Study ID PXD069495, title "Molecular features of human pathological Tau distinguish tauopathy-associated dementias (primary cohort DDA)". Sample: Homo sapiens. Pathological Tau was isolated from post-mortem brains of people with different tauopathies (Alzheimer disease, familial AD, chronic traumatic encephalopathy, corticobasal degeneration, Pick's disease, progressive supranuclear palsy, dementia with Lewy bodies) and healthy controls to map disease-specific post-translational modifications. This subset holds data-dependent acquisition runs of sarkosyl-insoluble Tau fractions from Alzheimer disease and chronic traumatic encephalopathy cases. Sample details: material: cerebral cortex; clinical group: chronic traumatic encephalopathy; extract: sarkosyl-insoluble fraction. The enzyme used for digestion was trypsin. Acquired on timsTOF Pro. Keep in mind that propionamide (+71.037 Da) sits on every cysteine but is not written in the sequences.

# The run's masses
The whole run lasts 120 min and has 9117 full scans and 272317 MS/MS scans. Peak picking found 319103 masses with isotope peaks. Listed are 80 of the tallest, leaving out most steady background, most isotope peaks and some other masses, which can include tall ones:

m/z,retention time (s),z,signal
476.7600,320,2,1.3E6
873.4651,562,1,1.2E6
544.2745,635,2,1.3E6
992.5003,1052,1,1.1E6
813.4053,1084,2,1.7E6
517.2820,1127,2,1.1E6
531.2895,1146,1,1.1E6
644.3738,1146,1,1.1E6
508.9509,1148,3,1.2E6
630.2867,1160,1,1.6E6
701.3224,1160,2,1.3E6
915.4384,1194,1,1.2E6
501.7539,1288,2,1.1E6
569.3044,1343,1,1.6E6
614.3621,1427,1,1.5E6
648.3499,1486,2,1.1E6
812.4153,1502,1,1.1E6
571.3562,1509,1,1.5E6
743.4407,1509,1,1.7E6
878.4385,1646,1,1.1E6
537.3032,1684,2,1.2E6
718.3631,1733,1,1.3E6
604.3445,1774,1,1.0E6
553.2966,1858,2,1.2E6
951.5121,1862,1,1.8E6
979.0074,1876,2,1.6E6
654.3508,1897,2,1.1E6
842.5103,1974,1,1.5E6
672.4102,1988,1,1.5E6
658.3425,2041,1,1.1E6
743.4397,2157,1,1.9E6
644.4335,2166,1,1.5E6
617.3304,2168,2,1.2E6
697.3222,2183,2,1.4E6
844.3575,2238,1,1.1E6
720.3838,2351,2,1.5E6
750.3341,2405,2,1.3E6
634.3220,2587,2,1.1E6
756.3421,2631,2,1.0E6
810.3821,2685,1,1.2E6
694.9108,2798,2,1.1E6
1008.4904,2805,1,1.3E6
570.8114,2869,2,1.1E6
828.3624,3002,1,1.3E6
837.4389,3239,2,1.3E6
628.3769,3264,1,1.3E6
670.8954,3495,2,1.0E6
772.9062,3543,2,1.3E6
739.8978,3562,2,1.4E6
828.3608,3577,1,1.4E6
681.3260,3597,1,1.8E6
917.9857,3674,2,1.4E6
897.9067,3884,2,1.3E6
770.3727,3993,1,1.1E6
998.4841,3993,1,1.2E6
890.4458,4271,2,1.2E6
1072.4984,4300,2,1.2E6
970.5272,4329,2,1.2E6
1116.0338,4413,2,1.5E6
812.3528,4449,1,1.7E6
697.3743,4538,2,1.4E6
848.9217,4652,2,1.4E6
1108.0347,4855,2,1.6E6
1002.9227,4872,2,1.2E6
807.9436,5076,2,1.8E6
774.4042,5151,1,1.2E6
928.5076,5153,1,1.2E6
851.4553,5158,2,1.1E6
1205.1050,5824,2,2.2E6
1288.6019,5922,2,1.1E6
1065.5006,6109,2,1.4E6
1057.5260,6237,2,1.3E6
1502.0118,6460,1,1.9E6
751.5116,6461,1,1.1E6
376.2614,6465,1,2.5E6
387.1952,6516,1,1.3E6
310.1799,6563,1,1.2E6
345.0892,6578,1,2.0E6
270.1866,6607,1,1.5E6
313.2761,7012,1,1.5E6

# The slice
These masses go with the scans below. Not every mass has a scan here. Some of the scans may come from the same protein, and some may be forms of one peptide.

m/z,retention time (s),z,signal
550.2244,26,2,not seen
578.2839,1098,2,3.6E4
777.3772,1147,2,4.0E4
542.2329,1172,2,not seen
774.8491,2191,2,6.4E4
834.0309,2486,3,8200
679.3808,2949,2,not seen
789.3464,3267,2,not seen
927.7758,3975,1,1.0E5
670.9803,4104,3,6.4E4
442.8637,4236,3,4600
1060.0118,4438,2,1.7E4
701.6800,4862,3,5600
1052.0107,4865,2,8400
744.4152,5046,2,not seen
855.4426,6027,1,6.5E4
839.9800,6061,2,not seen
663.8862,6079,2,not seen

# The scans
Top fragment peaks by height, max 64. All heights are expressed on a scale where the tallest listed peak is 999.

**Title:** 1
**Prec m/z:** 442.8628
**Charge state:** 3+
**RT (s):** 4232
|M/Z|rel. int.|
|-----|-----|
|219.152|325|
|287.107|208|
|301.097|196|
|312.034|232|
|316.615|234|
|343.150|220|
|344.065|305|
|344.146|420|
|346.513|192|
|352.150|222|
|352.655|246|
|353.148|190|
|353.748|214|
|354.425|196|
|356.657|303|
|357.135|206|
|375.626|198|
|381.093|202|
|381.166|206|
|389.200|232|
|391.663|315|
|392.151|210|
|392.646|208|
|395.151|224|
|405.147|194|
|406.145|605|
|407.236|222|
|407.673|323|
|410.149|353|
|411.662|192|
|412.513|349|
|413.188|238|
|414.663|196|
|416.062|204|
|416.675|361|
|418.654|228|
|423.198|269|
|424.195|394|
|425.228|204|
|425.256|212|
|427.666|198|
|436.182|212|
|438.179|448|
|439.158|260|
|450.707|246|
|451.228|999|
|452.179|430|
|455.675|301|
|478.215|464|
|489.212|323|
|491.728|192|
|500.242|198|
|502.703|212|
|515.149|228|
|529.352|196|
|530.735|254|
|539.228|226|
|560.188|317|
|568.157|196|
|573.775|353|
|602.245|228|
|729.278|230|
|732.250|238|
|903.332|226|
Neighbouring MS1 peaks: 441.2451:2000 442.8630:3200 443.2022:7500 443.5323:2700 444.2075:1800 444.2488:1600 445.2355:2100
Top candidate: WDTDAAWGMDR isolated at M+3, probability 0.45
Interpreted peaks: y4 = 478.215, precursor-17^3+ = 436.182

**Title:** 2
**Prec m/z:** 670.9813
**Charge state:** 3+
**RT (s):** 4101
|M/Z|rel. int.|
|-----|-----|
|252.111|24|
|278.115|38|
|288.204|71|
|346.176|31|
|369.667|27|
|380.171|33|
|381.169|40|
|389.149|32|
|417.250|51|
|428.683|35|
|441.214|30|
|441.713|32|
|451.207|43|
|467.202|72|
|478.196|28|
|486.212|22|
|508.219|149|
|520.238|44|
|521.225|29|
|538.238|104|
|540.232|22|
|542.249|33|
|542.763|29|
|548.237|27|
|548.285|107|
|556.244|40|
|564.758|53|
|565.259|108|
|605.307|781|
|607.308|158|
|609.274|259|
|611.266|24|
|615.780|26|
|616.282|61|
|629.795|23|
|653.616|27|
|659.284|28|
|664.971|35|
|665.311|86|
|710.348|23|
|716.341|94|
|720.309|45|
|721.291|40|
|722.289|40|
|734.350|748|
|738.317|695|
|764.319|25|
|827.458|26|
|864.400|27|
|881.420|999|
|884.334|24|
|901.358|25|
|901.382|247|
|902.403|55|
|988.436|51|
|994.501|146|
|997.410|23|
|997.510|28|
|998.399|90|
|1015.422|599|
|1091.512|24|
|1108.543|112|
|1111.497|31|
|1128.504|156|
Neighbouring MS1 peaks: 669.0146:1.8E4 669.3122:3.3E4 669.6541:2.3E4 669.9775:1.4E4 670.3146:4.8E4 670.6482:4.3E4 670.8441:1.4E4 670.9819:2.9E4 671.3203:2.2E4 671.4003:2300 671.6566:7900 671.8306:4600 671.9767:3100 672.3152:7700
Top candidate: MVEYSQYGLGMGFSQASR, probability 0.55
Interpreted peaks: y7-18 = 734.350, b6 = 738.317, b7 = 901.382, b10 = 1128.504, y5 = 548.285, b6-18 = 720.309, b6-17 = 721.291, precursor-18^3+ = 664.971, b10-17 = 1111.497, b7-17 = 884.334

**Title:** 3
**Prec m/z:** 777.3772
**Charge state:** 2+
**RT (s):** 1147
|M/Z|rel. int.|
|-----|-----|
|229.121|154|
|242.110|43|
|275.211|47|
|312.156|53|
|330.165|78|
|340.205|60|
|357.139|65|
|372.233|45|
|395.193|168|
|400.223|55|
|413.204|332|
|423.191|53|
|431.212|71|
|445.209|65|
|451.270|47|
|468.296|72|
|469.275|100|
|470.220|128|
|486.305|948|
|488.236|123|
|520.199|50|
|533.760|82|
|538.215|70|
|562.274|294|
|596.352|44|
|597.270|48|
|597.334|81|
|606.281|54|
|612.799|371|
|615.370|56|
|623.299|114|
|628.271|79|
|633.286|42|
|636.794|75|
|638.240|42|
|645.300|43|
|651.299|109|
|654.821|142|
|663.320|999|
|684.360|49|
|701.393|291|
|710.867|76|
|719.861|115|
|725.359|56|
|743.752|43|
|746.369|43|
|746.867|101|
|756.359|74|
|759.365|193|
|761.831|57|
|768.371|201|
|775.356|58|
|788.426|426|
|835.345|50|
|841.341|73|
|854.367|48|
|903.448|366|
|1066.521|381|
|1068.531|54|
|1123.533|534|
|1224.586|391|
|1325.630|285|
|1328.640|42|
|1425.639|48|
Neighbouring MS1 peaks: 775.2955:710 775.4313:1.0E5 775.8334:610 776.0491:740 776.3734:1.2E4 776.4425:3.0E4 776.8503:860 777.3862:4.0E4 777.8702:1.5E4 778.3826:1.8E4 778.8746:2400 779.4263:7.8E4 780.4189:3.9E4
Top candidate: no peptide assigned

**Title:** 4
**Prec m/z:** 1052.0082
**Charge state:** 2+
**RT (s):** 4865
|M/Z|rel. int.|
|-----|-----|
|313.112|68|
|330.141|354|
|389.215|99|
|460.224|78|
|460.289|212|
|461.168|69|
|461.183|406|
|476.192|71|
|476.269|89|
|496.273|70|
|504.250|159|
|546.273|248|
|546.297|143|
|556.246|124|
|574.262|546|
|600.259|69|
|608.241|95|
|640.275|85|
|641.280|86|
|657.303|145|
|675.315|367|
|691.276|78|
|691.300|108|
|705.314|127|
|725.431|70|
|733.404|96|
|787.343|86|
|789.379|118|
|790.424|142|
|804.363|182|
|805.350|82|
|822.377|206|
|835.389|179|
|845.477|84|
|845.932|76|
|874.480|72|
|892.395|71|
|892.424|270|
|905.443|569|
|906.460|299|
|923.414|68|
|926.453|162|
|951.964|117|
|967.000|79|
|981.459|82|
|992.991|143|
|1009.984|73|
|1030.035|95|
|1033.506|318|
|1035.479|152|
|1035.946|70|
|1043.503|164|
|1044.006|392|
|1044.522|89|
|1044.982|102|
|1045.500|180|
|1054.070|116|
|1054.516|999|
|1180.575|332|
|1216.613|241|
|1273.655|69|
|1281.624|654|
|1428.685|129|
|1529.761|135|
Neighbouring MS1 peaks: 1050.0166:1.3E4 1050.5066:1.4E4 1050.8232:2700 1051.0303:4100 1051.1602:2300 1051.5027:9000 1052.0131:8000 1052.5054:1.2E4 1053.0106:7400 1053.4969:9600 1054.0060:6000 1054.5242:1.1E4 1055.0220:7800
Top candidate: NSQMITFTFQN[Deamidated]GCVATLR, probability 0.98
Interpreted peaks: y11 = 1281.624, y8 = 905.443, b5 = 574.262, b4 = 461.183, precursor-17^2+ isotope = 1044.006, b6 = 675.315, b3 = 330.141, y10 = 1180.575, y9 = 1033.506, a5 = 546.273, y4 = 460.289, b7 = 822.377, b7-18 = 804.363, precursor-17^2+ = 1043.503, b6-18 = 657.303, y7 = 790.424, y13 = 1529.761, y12 = 1428.685, b5-18 = 556.246, y6 = 733.404, b7-17 = 805.350, int SQMI = 460.224, b3-17 = 313.112, b8 = 923.414

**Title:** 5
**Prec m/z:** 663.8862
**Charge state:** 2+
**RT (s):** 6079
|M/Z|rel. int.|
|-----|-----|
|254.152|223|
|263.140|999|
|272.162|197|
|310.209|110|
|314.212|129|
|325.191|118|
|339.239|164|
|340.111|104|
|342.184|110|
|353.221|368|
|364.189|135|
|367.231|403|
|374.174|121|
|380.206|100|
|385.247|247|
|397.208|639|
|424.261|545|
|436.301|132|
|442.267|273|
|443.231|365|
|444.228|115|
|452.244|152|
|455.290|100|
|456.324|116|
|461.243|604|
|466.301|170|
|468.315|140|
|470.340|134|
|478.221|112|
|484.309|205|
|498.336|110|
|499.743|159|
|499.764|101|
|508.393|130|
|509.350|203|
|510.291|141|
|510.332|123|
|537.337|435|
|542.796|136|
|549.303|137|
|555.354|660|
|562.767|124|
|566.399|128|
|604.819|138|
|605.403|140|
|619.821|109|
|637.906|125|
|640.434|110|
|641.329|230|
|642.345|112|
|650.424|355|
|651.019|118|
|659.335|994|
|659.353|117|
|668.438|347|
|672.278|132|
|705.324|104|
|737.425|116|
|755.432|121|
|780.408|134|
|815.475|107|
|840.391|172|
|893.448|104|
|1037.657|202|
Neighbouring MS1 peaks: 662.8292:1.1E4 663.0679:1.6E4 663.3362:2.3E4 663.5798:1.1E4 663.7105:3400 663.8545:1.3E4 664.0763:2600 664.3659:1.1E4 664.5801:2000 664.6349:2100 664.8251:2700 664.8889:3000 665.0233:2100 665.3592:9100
Top candidate: ALSLLGLPTPTPF, probability 0.99
Interpreted peaks: y2 = 263.140, b6 = 555.354, int PTPT = 397.208, y4 = 461.243, b6-18 = 537.337, y4-18 = 443.231, b7-18 = 650.424, b7 = 668.438, b4 = 385.247, y6-18 = 641.329, b3-18 = 254.152, b3 = 272.162, y3 = 364.189, a5 = 470.340, int LSL = 314.212, b5 = 498.336

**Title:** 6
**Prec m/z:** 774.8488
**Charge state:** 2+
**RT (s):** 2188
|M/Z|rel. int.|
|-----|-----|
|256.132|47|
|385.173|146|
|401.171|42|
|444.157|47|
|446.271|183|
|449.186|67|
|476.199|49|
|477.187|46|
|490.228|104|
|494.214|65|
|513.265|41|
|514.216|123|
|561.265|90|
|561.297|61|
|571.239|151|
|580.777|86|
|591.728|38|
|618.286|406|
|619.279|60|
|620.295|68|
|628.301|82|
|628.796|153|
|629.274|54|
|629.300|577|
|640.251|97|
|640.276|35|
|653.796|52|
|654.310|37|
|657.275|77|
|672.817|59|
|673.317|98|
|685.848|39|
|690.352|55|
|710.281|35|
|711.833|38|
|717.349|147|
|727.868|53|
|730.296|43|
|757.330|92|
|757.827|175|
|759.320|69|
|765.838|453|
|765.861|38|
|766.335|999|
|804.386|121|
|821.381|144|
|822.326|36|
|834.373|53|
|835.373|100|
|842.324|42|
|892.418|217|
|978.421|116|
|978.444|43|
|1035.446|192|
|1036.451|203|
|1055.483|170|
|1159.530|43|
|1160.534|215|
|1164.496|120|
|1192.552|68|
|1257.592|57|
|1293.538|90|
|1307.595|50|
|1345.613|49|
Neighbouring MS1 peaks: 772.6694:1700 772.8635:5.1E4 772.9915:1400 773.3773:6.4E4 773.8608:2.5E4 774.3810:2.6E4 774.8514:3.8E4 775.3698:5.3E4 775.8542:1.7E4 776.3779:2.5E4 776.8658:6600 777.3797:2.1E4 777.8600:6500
Top candidate: [Acetyl]-AAAEEGCSVGAEADR, probability 0.90
Interpreted peaks: precursor-18^2+ = 765.838, y6 = 618.286, y10 isotope = 1036.451, y10 = 1035.446, b6 = 571.239, y7 = 717.349, b4 = 385.173, b5 = 514.216, y8 = 804.386, y11 = 1164.496, y9 = 978.421, y4 = 490.228, y5 = 561.265, y12 = 1293.538, b3 = 256.132

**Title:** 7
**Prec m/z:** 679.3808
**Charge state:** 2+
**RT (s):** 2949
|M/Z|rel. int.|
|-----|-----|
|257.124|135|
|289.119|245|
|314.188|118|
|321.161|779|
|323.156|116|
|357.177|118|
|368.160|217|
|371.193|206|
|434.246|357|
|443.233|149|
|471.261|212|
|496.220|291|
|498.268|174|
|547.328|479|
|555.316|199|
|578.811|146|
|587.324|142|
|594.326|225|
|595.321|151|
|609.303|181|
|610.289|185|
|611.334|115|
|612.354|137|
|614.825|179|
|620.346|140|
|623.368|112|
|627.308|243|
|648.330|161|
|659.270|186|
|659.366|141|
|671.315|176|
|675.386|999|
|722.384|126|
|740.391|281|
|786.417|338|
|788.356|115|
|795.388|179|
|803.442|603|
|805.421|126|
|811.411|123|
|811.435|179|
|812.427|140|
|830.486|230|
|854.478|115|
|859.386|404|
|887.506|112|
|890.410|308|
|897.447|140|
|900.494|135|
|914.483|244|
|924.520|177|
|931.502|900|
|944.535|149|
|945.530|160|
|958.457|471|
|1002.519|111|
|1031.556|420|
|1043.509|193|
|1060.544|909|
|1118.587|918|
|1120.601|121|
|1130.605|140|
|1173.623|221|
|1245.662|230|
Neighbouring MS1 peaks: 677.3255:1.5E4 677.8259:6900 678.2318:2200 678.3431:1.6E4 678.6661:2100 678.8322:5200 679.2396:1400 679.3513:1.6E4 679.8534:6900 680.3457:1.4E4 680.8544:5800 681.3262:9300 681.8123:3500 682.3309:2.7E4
Top candidate: LALEQQQLICK, probability 0.99
Interpreted peaks: y5 = 675.386, y8 = 1060.544, y7 = 931.502, y2 = 321.161, y6 = 803.442, y4 = 547.328, y3 = 434.246, y6-17 = 786.417, y7-17 = 914.483, y9 = 1173.623, int LEQ = 371.193, b5 = 555.316, y8-17 = 1043.509, b7 = 811.435, b8 = 924.520, int QQQL = 498.268, y9-17^2+ = 578.811, y9^2+ = 587.324, int QQ = 257.124

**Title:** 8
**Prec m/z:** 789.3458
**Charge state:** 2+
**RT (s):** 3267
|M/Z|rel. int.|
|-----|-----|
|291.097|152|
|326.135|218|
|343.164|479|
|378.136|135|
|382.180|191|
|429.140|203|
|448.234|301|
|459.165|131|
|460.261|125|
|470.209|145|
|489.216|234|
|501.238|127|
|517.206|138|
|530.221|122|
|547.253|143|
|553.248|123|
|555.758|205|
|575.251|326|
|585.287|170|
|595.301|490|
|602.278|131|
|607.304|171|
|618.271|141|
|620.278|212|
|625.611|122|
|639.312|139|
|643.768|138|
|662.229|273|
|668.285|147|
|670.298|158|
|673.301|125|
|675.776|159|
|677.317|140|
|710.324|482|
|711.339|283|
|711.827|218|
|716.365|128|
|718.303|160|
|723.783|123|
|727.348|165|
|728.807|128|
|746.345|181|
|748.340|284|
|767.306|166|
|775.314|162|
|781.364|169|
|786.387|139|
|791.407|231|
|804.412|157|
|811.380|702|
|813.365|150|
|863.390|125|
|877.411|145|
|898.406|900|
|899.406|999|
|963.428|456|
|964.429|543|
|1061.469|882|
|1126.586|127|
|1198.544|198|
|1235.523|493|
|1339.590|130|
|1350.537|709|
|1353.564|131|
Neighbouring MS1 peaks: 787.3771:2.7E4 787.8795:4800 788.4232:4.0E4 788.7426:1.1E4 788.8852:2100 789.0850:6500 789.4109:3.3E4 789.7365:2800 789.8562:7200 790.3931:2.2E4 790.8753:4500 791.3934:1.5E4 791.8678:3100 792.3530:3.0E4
Top candidate: NIDCYSTDFCVR, probability 0.99
Interpreted peaks: y7 isotope = 899.406, y7 = 898.406, y8 = 1061.469, y10 = 1350.537, y6 = 811.380, y9 = 1235.523, y4 = 595.301, y5 = 710.324, b3 = 343.164, y3 = 448.234, a4 = 489.216, b3-17 = 326.135, b6 = 767.306, y10^2+ = 675.776, y9^2+ = 618.271, b4 = 517.206

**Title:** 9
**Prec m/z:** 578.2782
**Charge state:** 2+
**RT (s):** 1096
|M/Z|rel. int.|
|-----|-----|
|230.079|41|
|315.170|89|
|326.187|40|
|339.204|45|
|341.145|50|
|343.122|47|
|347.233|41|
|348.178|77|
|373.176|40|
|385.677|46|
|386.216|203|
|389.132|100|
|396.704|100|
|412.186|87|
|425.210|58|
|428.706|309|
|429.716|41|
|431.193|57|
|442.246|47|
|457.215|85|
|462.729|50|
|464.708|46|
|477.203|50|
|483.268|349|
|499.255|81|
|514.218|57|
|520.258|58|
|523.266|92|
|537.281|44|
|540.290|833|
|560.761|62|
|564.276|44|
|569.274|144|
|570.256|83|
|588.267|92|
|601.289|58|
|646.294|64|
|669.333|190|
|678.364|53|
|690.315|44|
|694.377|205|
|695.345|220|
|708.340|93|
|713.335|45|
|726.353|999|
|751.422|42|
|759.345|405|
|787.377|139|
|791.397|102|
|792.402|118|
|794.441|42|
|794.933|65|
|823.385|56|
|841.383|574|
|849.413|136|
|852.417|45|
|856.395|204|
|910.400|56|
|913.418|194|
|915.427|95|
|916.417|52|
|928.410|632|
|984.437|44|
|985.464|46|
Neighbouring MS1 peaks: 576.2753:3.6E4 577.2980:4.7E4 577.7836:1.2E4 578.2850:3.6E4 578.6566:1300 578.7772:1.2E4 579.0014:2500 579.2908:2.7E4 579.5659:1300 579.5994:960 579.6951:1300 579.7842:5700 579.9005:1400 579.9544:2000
Top candidate: GGLSDGEGPPGGR, probability 0.99
Interpreted peaks: y8 = 726.353, y6 = 540.290, y10 = 928.410, y9 = 841.383, y5 = 483.268, y4 = 386.216, y7 = 669.333, precursor-18^2+ = 569.274, int SDGE = 389.132, y8-18 = 708.340, y6-17 = 523.266, b4 = 315.170, b5-18 = 412.186, y10-18 = 910.400, int GEGP = 341.145, y10^2+ = 464.708

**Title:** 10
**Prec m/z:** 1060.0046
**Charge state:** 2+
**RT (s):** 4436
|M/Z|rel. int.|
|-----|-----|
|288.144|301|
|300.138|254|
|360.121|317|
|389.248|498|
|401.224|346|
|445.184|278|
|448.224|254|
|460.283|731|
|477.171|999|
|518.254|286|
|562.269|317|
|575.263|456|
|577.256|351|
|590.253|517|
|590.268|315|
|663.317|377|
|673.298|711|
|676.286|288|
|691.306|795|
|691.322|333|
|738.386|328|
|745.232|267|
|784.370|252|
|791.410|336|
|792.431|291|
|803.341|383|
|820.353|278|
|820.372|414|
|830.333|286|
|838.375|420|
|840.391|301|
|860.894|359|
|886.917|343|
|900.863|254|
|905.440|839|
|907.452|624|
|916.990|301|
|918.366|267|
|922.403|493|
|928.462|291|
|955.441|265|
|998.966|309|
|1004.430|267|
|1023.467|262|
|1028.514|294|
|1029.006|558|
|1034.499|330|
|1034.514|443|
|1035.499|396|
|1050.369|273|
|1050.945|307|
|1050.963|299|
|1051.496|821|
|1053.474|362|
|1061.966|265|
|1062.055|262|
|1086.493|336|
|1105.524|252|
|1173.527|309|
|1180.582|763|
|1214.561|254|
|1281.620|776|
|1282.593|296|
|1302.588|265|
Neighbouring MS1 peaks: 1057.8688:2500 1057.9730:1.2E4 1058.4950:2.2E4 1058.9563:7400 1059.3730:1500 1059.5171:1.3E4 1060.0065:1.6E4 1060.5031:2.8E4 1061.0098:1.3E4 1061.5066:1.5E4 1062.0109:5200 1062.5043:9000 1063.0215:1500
Top candidate: NSQM[Oxidation]ITFTFQN[Deamidated]GCVATLR, probability 0.40 or NSQM[Oxidation]ITFTFQNGCVATLR[Deamidated], probability 0.10
Interpreted peaks for the first candidate: b4 = 477.171, y8 = 905.440, precursor-17^2+ = 1051.496, b6 = 691.306, y11 = 1281.620, y10 = 1180.582, y4 = 460.283, b6-18 = 673.298, b5 = 590.253, y3 = 389.248, b8-17 = 922.403, b7 = 838.375, b7-18 = 820.372, y15-17^2+ = 886.917, b9 = 1086.493, b10 = 1214.561

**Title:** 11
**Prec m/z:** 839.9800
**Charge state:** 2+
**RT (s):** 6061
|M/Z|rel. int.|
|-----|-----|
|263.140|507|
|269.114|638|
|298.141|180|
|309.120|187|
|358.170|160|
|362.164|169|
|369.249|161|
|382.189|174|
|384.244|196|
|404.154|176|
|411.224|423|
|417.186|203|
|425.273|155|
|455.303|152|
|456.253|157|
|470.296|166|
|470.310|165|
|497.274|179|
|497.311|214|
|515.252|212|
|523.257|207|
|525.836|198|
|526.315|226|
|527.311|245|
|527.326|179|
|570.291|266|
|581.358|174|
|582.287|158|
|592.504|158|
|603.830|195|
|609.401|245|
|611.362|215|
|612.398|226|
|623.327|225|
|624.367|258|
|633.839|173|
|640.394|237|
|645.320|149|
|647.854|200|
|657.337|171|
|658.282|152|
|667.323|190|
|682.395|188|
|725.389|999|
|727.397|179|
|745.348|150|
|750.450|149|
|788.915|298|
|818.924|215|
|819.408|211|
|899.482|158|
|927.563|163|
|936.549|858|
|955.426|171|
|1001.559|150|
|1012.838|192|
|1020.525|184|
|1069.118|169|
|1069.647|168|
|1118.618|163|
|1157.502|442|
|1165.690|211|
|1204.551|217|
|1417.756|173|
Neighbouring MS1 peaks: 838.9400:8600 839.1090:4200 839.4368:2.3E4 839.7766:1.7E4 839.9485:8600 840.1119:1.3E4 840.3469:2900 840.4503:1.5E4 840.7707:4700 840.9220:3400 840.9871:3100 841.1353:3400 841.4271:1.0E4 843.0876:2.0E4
Top candidate: LLSGVGIGGSIPIVFSY, probability 0.80
Interpreted peaks: y6 = 725.389, b11-18 = 936.549, y2 = 269.114, b7 = 640.394, y4 = 515.252, b6 = 527.326, b5 = 470.296

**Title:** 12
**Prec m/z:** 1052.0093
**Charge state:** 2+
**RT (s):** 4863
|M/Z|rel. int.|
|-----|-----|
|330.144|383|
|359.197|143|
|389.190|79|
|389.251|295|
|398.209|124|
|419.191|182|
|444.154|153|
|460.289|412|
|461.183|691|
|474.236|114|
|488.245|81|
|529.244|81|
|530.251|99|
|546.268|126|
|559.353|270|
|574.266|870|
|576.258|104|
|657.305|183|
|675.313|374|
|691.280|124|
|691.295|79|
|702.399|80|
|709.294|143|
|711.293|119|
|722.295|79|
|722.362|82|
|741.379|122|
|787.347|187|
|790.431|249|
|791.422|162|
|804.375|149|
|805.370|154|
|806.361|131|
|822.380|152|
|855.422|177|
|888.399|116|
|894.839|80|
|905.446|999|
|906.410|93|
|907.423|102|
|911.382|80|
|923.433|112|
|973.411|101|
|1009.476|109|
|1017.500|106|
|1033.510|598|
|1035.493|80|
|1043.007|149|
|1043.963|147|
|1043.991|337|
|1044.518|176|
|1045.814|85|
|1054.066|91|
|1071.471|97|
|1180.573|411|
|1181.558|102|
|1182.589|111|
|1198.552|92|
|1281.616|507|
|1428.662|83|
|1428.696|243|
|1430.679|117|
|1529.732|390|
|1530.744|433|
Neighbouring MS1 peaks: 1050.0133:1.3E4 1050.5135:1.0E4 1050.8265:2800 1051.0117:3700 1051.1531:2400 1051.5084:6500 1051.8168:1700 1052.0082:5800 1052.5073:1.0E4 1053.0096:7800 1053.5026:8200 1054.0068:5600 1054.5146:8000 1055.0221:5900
Same precursor as scan 4 and at about the same time. Shared peaks include that scan's y4, y7, y8, y9, y10, y11, y12 and y13.
Top candidate: NSQMITFTFQN[Deamidated]GCVATLR, probability 0.85
Interpreted peaks: y8 = 905.446, b5 = 574.266, b4 = 461.183, y9 = 1033.510, y11 = 1281.616, y13 isotope = 1530.744, y4 = 460.289, y10 = 1180.573, y13 = 1529.732, b3 = 330.144, b6 = 675.313, y3 = 389.251, y5 = 559.353, y7 = 790.431, y12 = 1428.696, b6-18 = 657.305, b7-17 = 805.370, b4-17 = 444.154, b7 = 822.380, b7-18 = 804.375, precursor-18^2+ = 1043.007, a5 = 546.268, int QMIT = 474.236, b8 = 923.433, b8-17 = 906.410, b10 = 1198.552

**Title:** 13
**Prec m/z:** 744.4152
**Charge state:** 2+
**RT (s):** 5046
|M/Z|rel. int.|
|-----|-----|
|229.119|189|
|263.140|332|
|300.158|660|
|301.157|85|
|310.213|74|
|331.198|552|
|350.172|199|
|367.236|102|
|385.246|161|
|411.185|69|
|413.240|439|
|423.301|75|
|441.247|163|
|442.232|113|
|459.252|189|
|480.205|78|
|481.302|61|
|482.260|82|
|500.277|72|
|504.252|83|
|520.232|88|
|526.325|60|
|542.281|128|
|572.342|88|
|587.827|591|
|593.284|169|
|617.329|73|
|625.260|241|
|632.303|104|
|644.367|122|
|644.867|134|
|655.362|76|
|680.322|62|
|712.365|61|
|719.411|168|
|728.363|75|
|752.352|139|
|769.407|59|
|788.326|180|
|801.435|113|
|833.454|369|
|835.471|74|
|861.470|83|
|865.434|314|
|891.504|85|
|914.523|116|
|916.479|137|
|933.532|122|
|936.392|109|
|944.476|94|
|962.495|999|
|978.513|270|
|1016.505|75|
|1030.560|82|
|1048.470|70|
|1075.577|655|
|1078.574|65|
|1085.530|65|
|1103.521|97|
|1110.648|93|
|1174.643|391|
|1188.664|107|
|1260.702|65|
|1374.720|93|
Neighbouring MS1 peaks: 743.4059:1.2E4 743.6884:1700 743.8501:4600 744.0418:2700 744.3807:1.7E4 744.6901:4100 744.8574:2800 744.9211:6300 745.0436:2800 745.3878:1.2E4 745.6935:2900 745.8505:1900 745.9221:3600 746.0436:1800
Top candidate: IDALIENFLQPSK, probability 0.99
Interpreted peaks: y8 = 962.495, b3 = 300.158, y9 = 1075.577, y3 = 331.198, b4 = 413.240, y7 = 833.454, y4 = 459.252, b2 = 229.119, y6 = 719.411, y4-18 = 441.247, a4 = 385.246, b8 = 916.479, y4-17 = 442.232, y10 = 1188.664, y8-18 = 944.476, y12 = 1374.720, y5 = 572.342, b6 = 655.362, b5 = 526.325, b7 = 769.407

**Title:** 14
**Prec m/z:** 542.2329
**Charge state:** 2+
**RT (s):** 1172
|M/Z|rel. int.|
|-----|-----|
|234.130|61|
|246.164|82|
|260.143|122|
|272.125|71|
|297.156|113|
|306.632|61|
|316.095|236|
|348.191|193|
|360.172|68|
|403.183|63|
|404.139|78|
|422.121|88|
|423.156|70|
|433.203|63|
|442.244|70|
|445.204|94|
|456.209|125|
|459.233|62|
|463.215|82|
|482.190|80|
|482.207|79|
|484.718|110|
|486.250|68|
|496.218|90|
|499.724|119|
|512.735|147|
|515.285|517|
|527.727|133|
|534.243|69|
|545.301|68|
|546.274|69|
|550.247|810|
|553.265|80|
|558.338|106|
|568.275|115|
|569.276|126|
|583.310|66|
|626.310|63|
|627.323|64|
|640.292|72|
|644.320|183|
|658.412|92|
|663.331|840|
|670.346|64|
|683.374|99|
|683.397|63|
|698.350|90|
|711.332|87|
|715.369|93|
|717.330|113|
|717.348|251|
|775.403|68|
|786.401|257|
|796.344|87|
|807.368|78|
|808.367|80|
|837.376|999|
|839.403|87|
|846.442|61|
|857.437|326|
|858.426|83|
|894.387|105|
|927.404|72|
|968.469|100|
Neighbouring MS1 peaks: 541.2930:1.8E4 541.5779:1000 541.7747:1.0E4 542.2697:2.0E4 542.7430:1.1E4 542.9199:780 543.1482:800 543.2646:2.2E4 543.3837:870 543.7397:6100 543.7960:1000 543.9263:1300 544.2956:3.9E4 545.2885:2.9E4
Top candidate: DMCLSDSNK, probability 0.99
Interpreted peaks: y7 = 837.376, y6 = 663.331, y5 = 550.247, y3 = 348.191, y4-18 = 445.204, y4 = 463.215, int SDSN = 404.139, int LSDS = 403.183

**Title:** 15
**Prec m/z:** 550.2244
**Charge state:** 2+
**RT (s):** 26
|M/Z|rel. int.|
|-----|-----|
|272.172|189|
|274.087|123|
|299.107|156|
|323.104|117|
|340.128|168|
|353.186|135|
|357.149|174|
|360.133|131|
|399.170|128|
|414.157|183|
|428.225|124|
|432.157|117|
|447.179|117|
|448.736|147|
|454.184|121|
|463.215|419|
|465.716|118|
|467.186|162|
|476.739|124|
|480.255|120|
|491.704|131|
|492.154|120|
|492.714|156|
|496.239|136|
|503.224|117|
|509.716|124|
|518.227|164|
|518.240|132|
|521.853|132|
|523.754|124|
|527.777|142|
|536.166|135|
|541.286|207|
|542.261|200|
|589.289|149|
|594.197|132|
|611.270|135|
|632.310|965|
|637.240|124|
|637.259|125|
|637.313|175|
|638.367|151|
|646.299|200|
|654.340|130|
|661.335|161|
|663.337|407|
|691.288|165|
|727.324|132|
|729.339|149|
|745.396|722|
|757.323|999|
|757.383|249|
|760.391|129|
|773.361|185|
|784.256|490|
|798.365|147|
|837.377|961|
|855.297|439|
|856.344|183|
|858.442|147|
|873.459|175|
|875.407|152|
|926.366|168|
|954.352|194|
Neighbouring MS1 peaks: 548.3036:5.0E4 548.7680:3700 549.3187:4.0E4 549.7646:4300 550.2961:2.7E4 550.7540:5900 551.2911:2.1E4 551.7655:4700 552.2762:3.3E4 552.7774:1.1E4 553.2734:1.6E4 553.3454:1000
Against scan 14, this peptide measures about 15.98 Da heavier. Recurring here: that scan's y4, y6 and y7.
Top candidate: DM[Oxidation]CLSDSNK, probability 0.95
Interpreted peaks: y7 = 837.377, y4 = 463.215, y6 = 663.337, y6-17 = 646.299, precursor-64^2+ = 518.227, y8^2+ = 492.714, b5 = 637.240

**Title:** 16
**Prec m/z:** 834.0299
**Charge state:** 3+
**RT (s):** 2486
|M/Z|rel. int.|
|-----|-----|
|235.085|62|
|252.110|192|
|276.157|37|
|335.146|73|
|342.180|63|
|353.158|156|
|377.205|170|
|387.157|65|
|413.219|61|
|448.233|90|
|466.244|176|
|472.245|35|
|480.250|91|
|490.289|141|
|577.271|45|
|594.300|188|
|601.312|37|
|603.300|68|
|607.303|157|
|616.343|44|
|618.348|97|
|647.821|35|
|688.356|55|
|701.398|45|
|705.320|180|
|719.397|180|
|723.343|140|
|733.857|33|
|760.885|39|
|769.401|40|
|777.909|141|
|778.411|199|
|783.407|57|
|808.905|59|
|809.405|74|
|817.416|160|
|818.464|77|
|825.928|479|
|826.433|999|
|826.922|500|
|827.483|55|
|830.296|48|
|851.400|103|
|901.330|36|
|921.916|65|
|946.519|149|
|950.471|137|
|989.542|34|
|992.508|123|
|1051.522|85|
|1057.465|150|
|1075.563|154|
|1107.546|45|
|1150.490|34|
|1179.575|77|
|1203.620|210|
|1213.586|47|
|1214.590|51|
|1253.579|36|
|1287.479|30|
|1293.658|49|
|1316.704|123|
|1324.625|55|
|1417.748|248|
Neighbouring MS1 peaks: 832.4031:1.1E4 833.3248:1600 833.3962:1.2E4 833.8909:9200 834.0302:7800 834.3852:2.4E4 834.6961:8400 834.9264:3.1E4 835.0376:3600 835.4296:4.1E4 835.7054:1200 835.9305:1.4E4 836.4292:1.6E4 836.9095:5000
Top candidate: AEGEPCGDEGAEAPVEGDIHYQR, probability 0.90
Interpreted peaks: y3 = 466.244, y10^2+ = 607.303, y19^2+ = 1057.465, y3-18 = 448.233, y4 = 603.300, b4 = 387.157, y17^2+ = 921.916, y10 isotope = 1214.590, b8 = 830.296, y10 = 1213.586, y21^2+ = 1150.490, y13-18^2+ = 733.857, b13 = 1287.479
Another precursor seems to contribute: NHTLQEQVTQLTEK, 2+, precursor 834.93. Ions: b2 = 252.110, y2 = 276.157, b3 = 353.158, y3 = 377.205, y4 = 490.289, b5 = 594.300, y5 = 618.348, y6 = 719.397, b6 = 723.343, y7 = 818.464, b7 = 851.400, y8 = 946.519, b8 = 950.471, b9 = 1051.522, y9 = 1075.563, b10 = 1179.575, y10 = 1203.620, y11 = 1316.704, y12 = 1417.748

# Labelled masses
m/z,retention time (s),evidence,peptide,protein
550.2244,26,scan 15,DM[Oxidation]CLSDSNK,SV2A
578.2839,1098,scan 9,GGLSDGEGPPGGR,SV2A
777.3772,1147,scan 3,no label,-
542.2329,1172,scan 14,DMCLSDSNK,SV2A
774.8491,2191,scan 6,[Acetyl]-AAAEEGCSVGAEADR,PEX19
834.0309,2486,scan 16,AEGEPCGDEGAEAPVEGDIHYQR,SLC32A1
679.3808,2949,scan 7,LALEQQQLICK,CHERP
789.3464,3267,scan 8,NIDCYSTDFCVR,MBOAT7
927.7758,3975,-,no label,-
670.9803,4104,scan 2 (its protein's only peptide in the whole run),MVEYSQYGLGMGFSQASR (uncertain),"ACSM6, if the peptide is right (rests on one peptide)"
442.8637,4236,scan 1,WDTDAAWGMDR isolated at M+3 (only a guess),"ARFGAP2, if the peptide is right"
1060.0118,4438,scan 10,NSQM[Oxidation]ITFTFQN[Deamidated]GCVATLR (only a guess),"PGM2L1, if the peptide is right"
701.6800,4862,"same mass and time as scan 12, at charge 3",NSQMITFTFQN[Deamidated]GCVATLR,PGM2L1
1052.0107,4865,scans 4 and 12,NSQMITFTFQN[Deamidated]GCVATLR,PGM2L1
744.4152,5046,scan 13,IDALIENFLQPSK,PGM2L1
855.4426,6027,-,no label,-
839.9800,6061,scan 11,LLSGVGIGGSIPIVFSY (uncertain),"SV2A, if the peptide is right"
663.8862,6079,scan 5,ALSLLGLPTPTPF,MBOAT7

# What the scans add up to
- Scans 4, 12 and 13: 2 peptides of Glucose 1,6-bisphosphate synthase (PGM2L1, Q6PCE3). These scans cover residues 551-568 and 602-614 of its 622 residues. Scan 10 may belong here too.
- Scans 5 and 8: 2 peptides of Membrane-bound acylglycerophosphatidylinositol O-acyltransferase MBOAT7 (MBOAT7, Q96N66). These scans cover residues 88-100 and 301-312 of its 472 residues.
- Scans 9, 14 and 15: 2 peptides of Synaptic vesicle glycoprotein 2A (SV2A, Q7L0J3). These scans cover residues 124-136 and 196-204 of its 742 residues. Scan 11 may belong here too.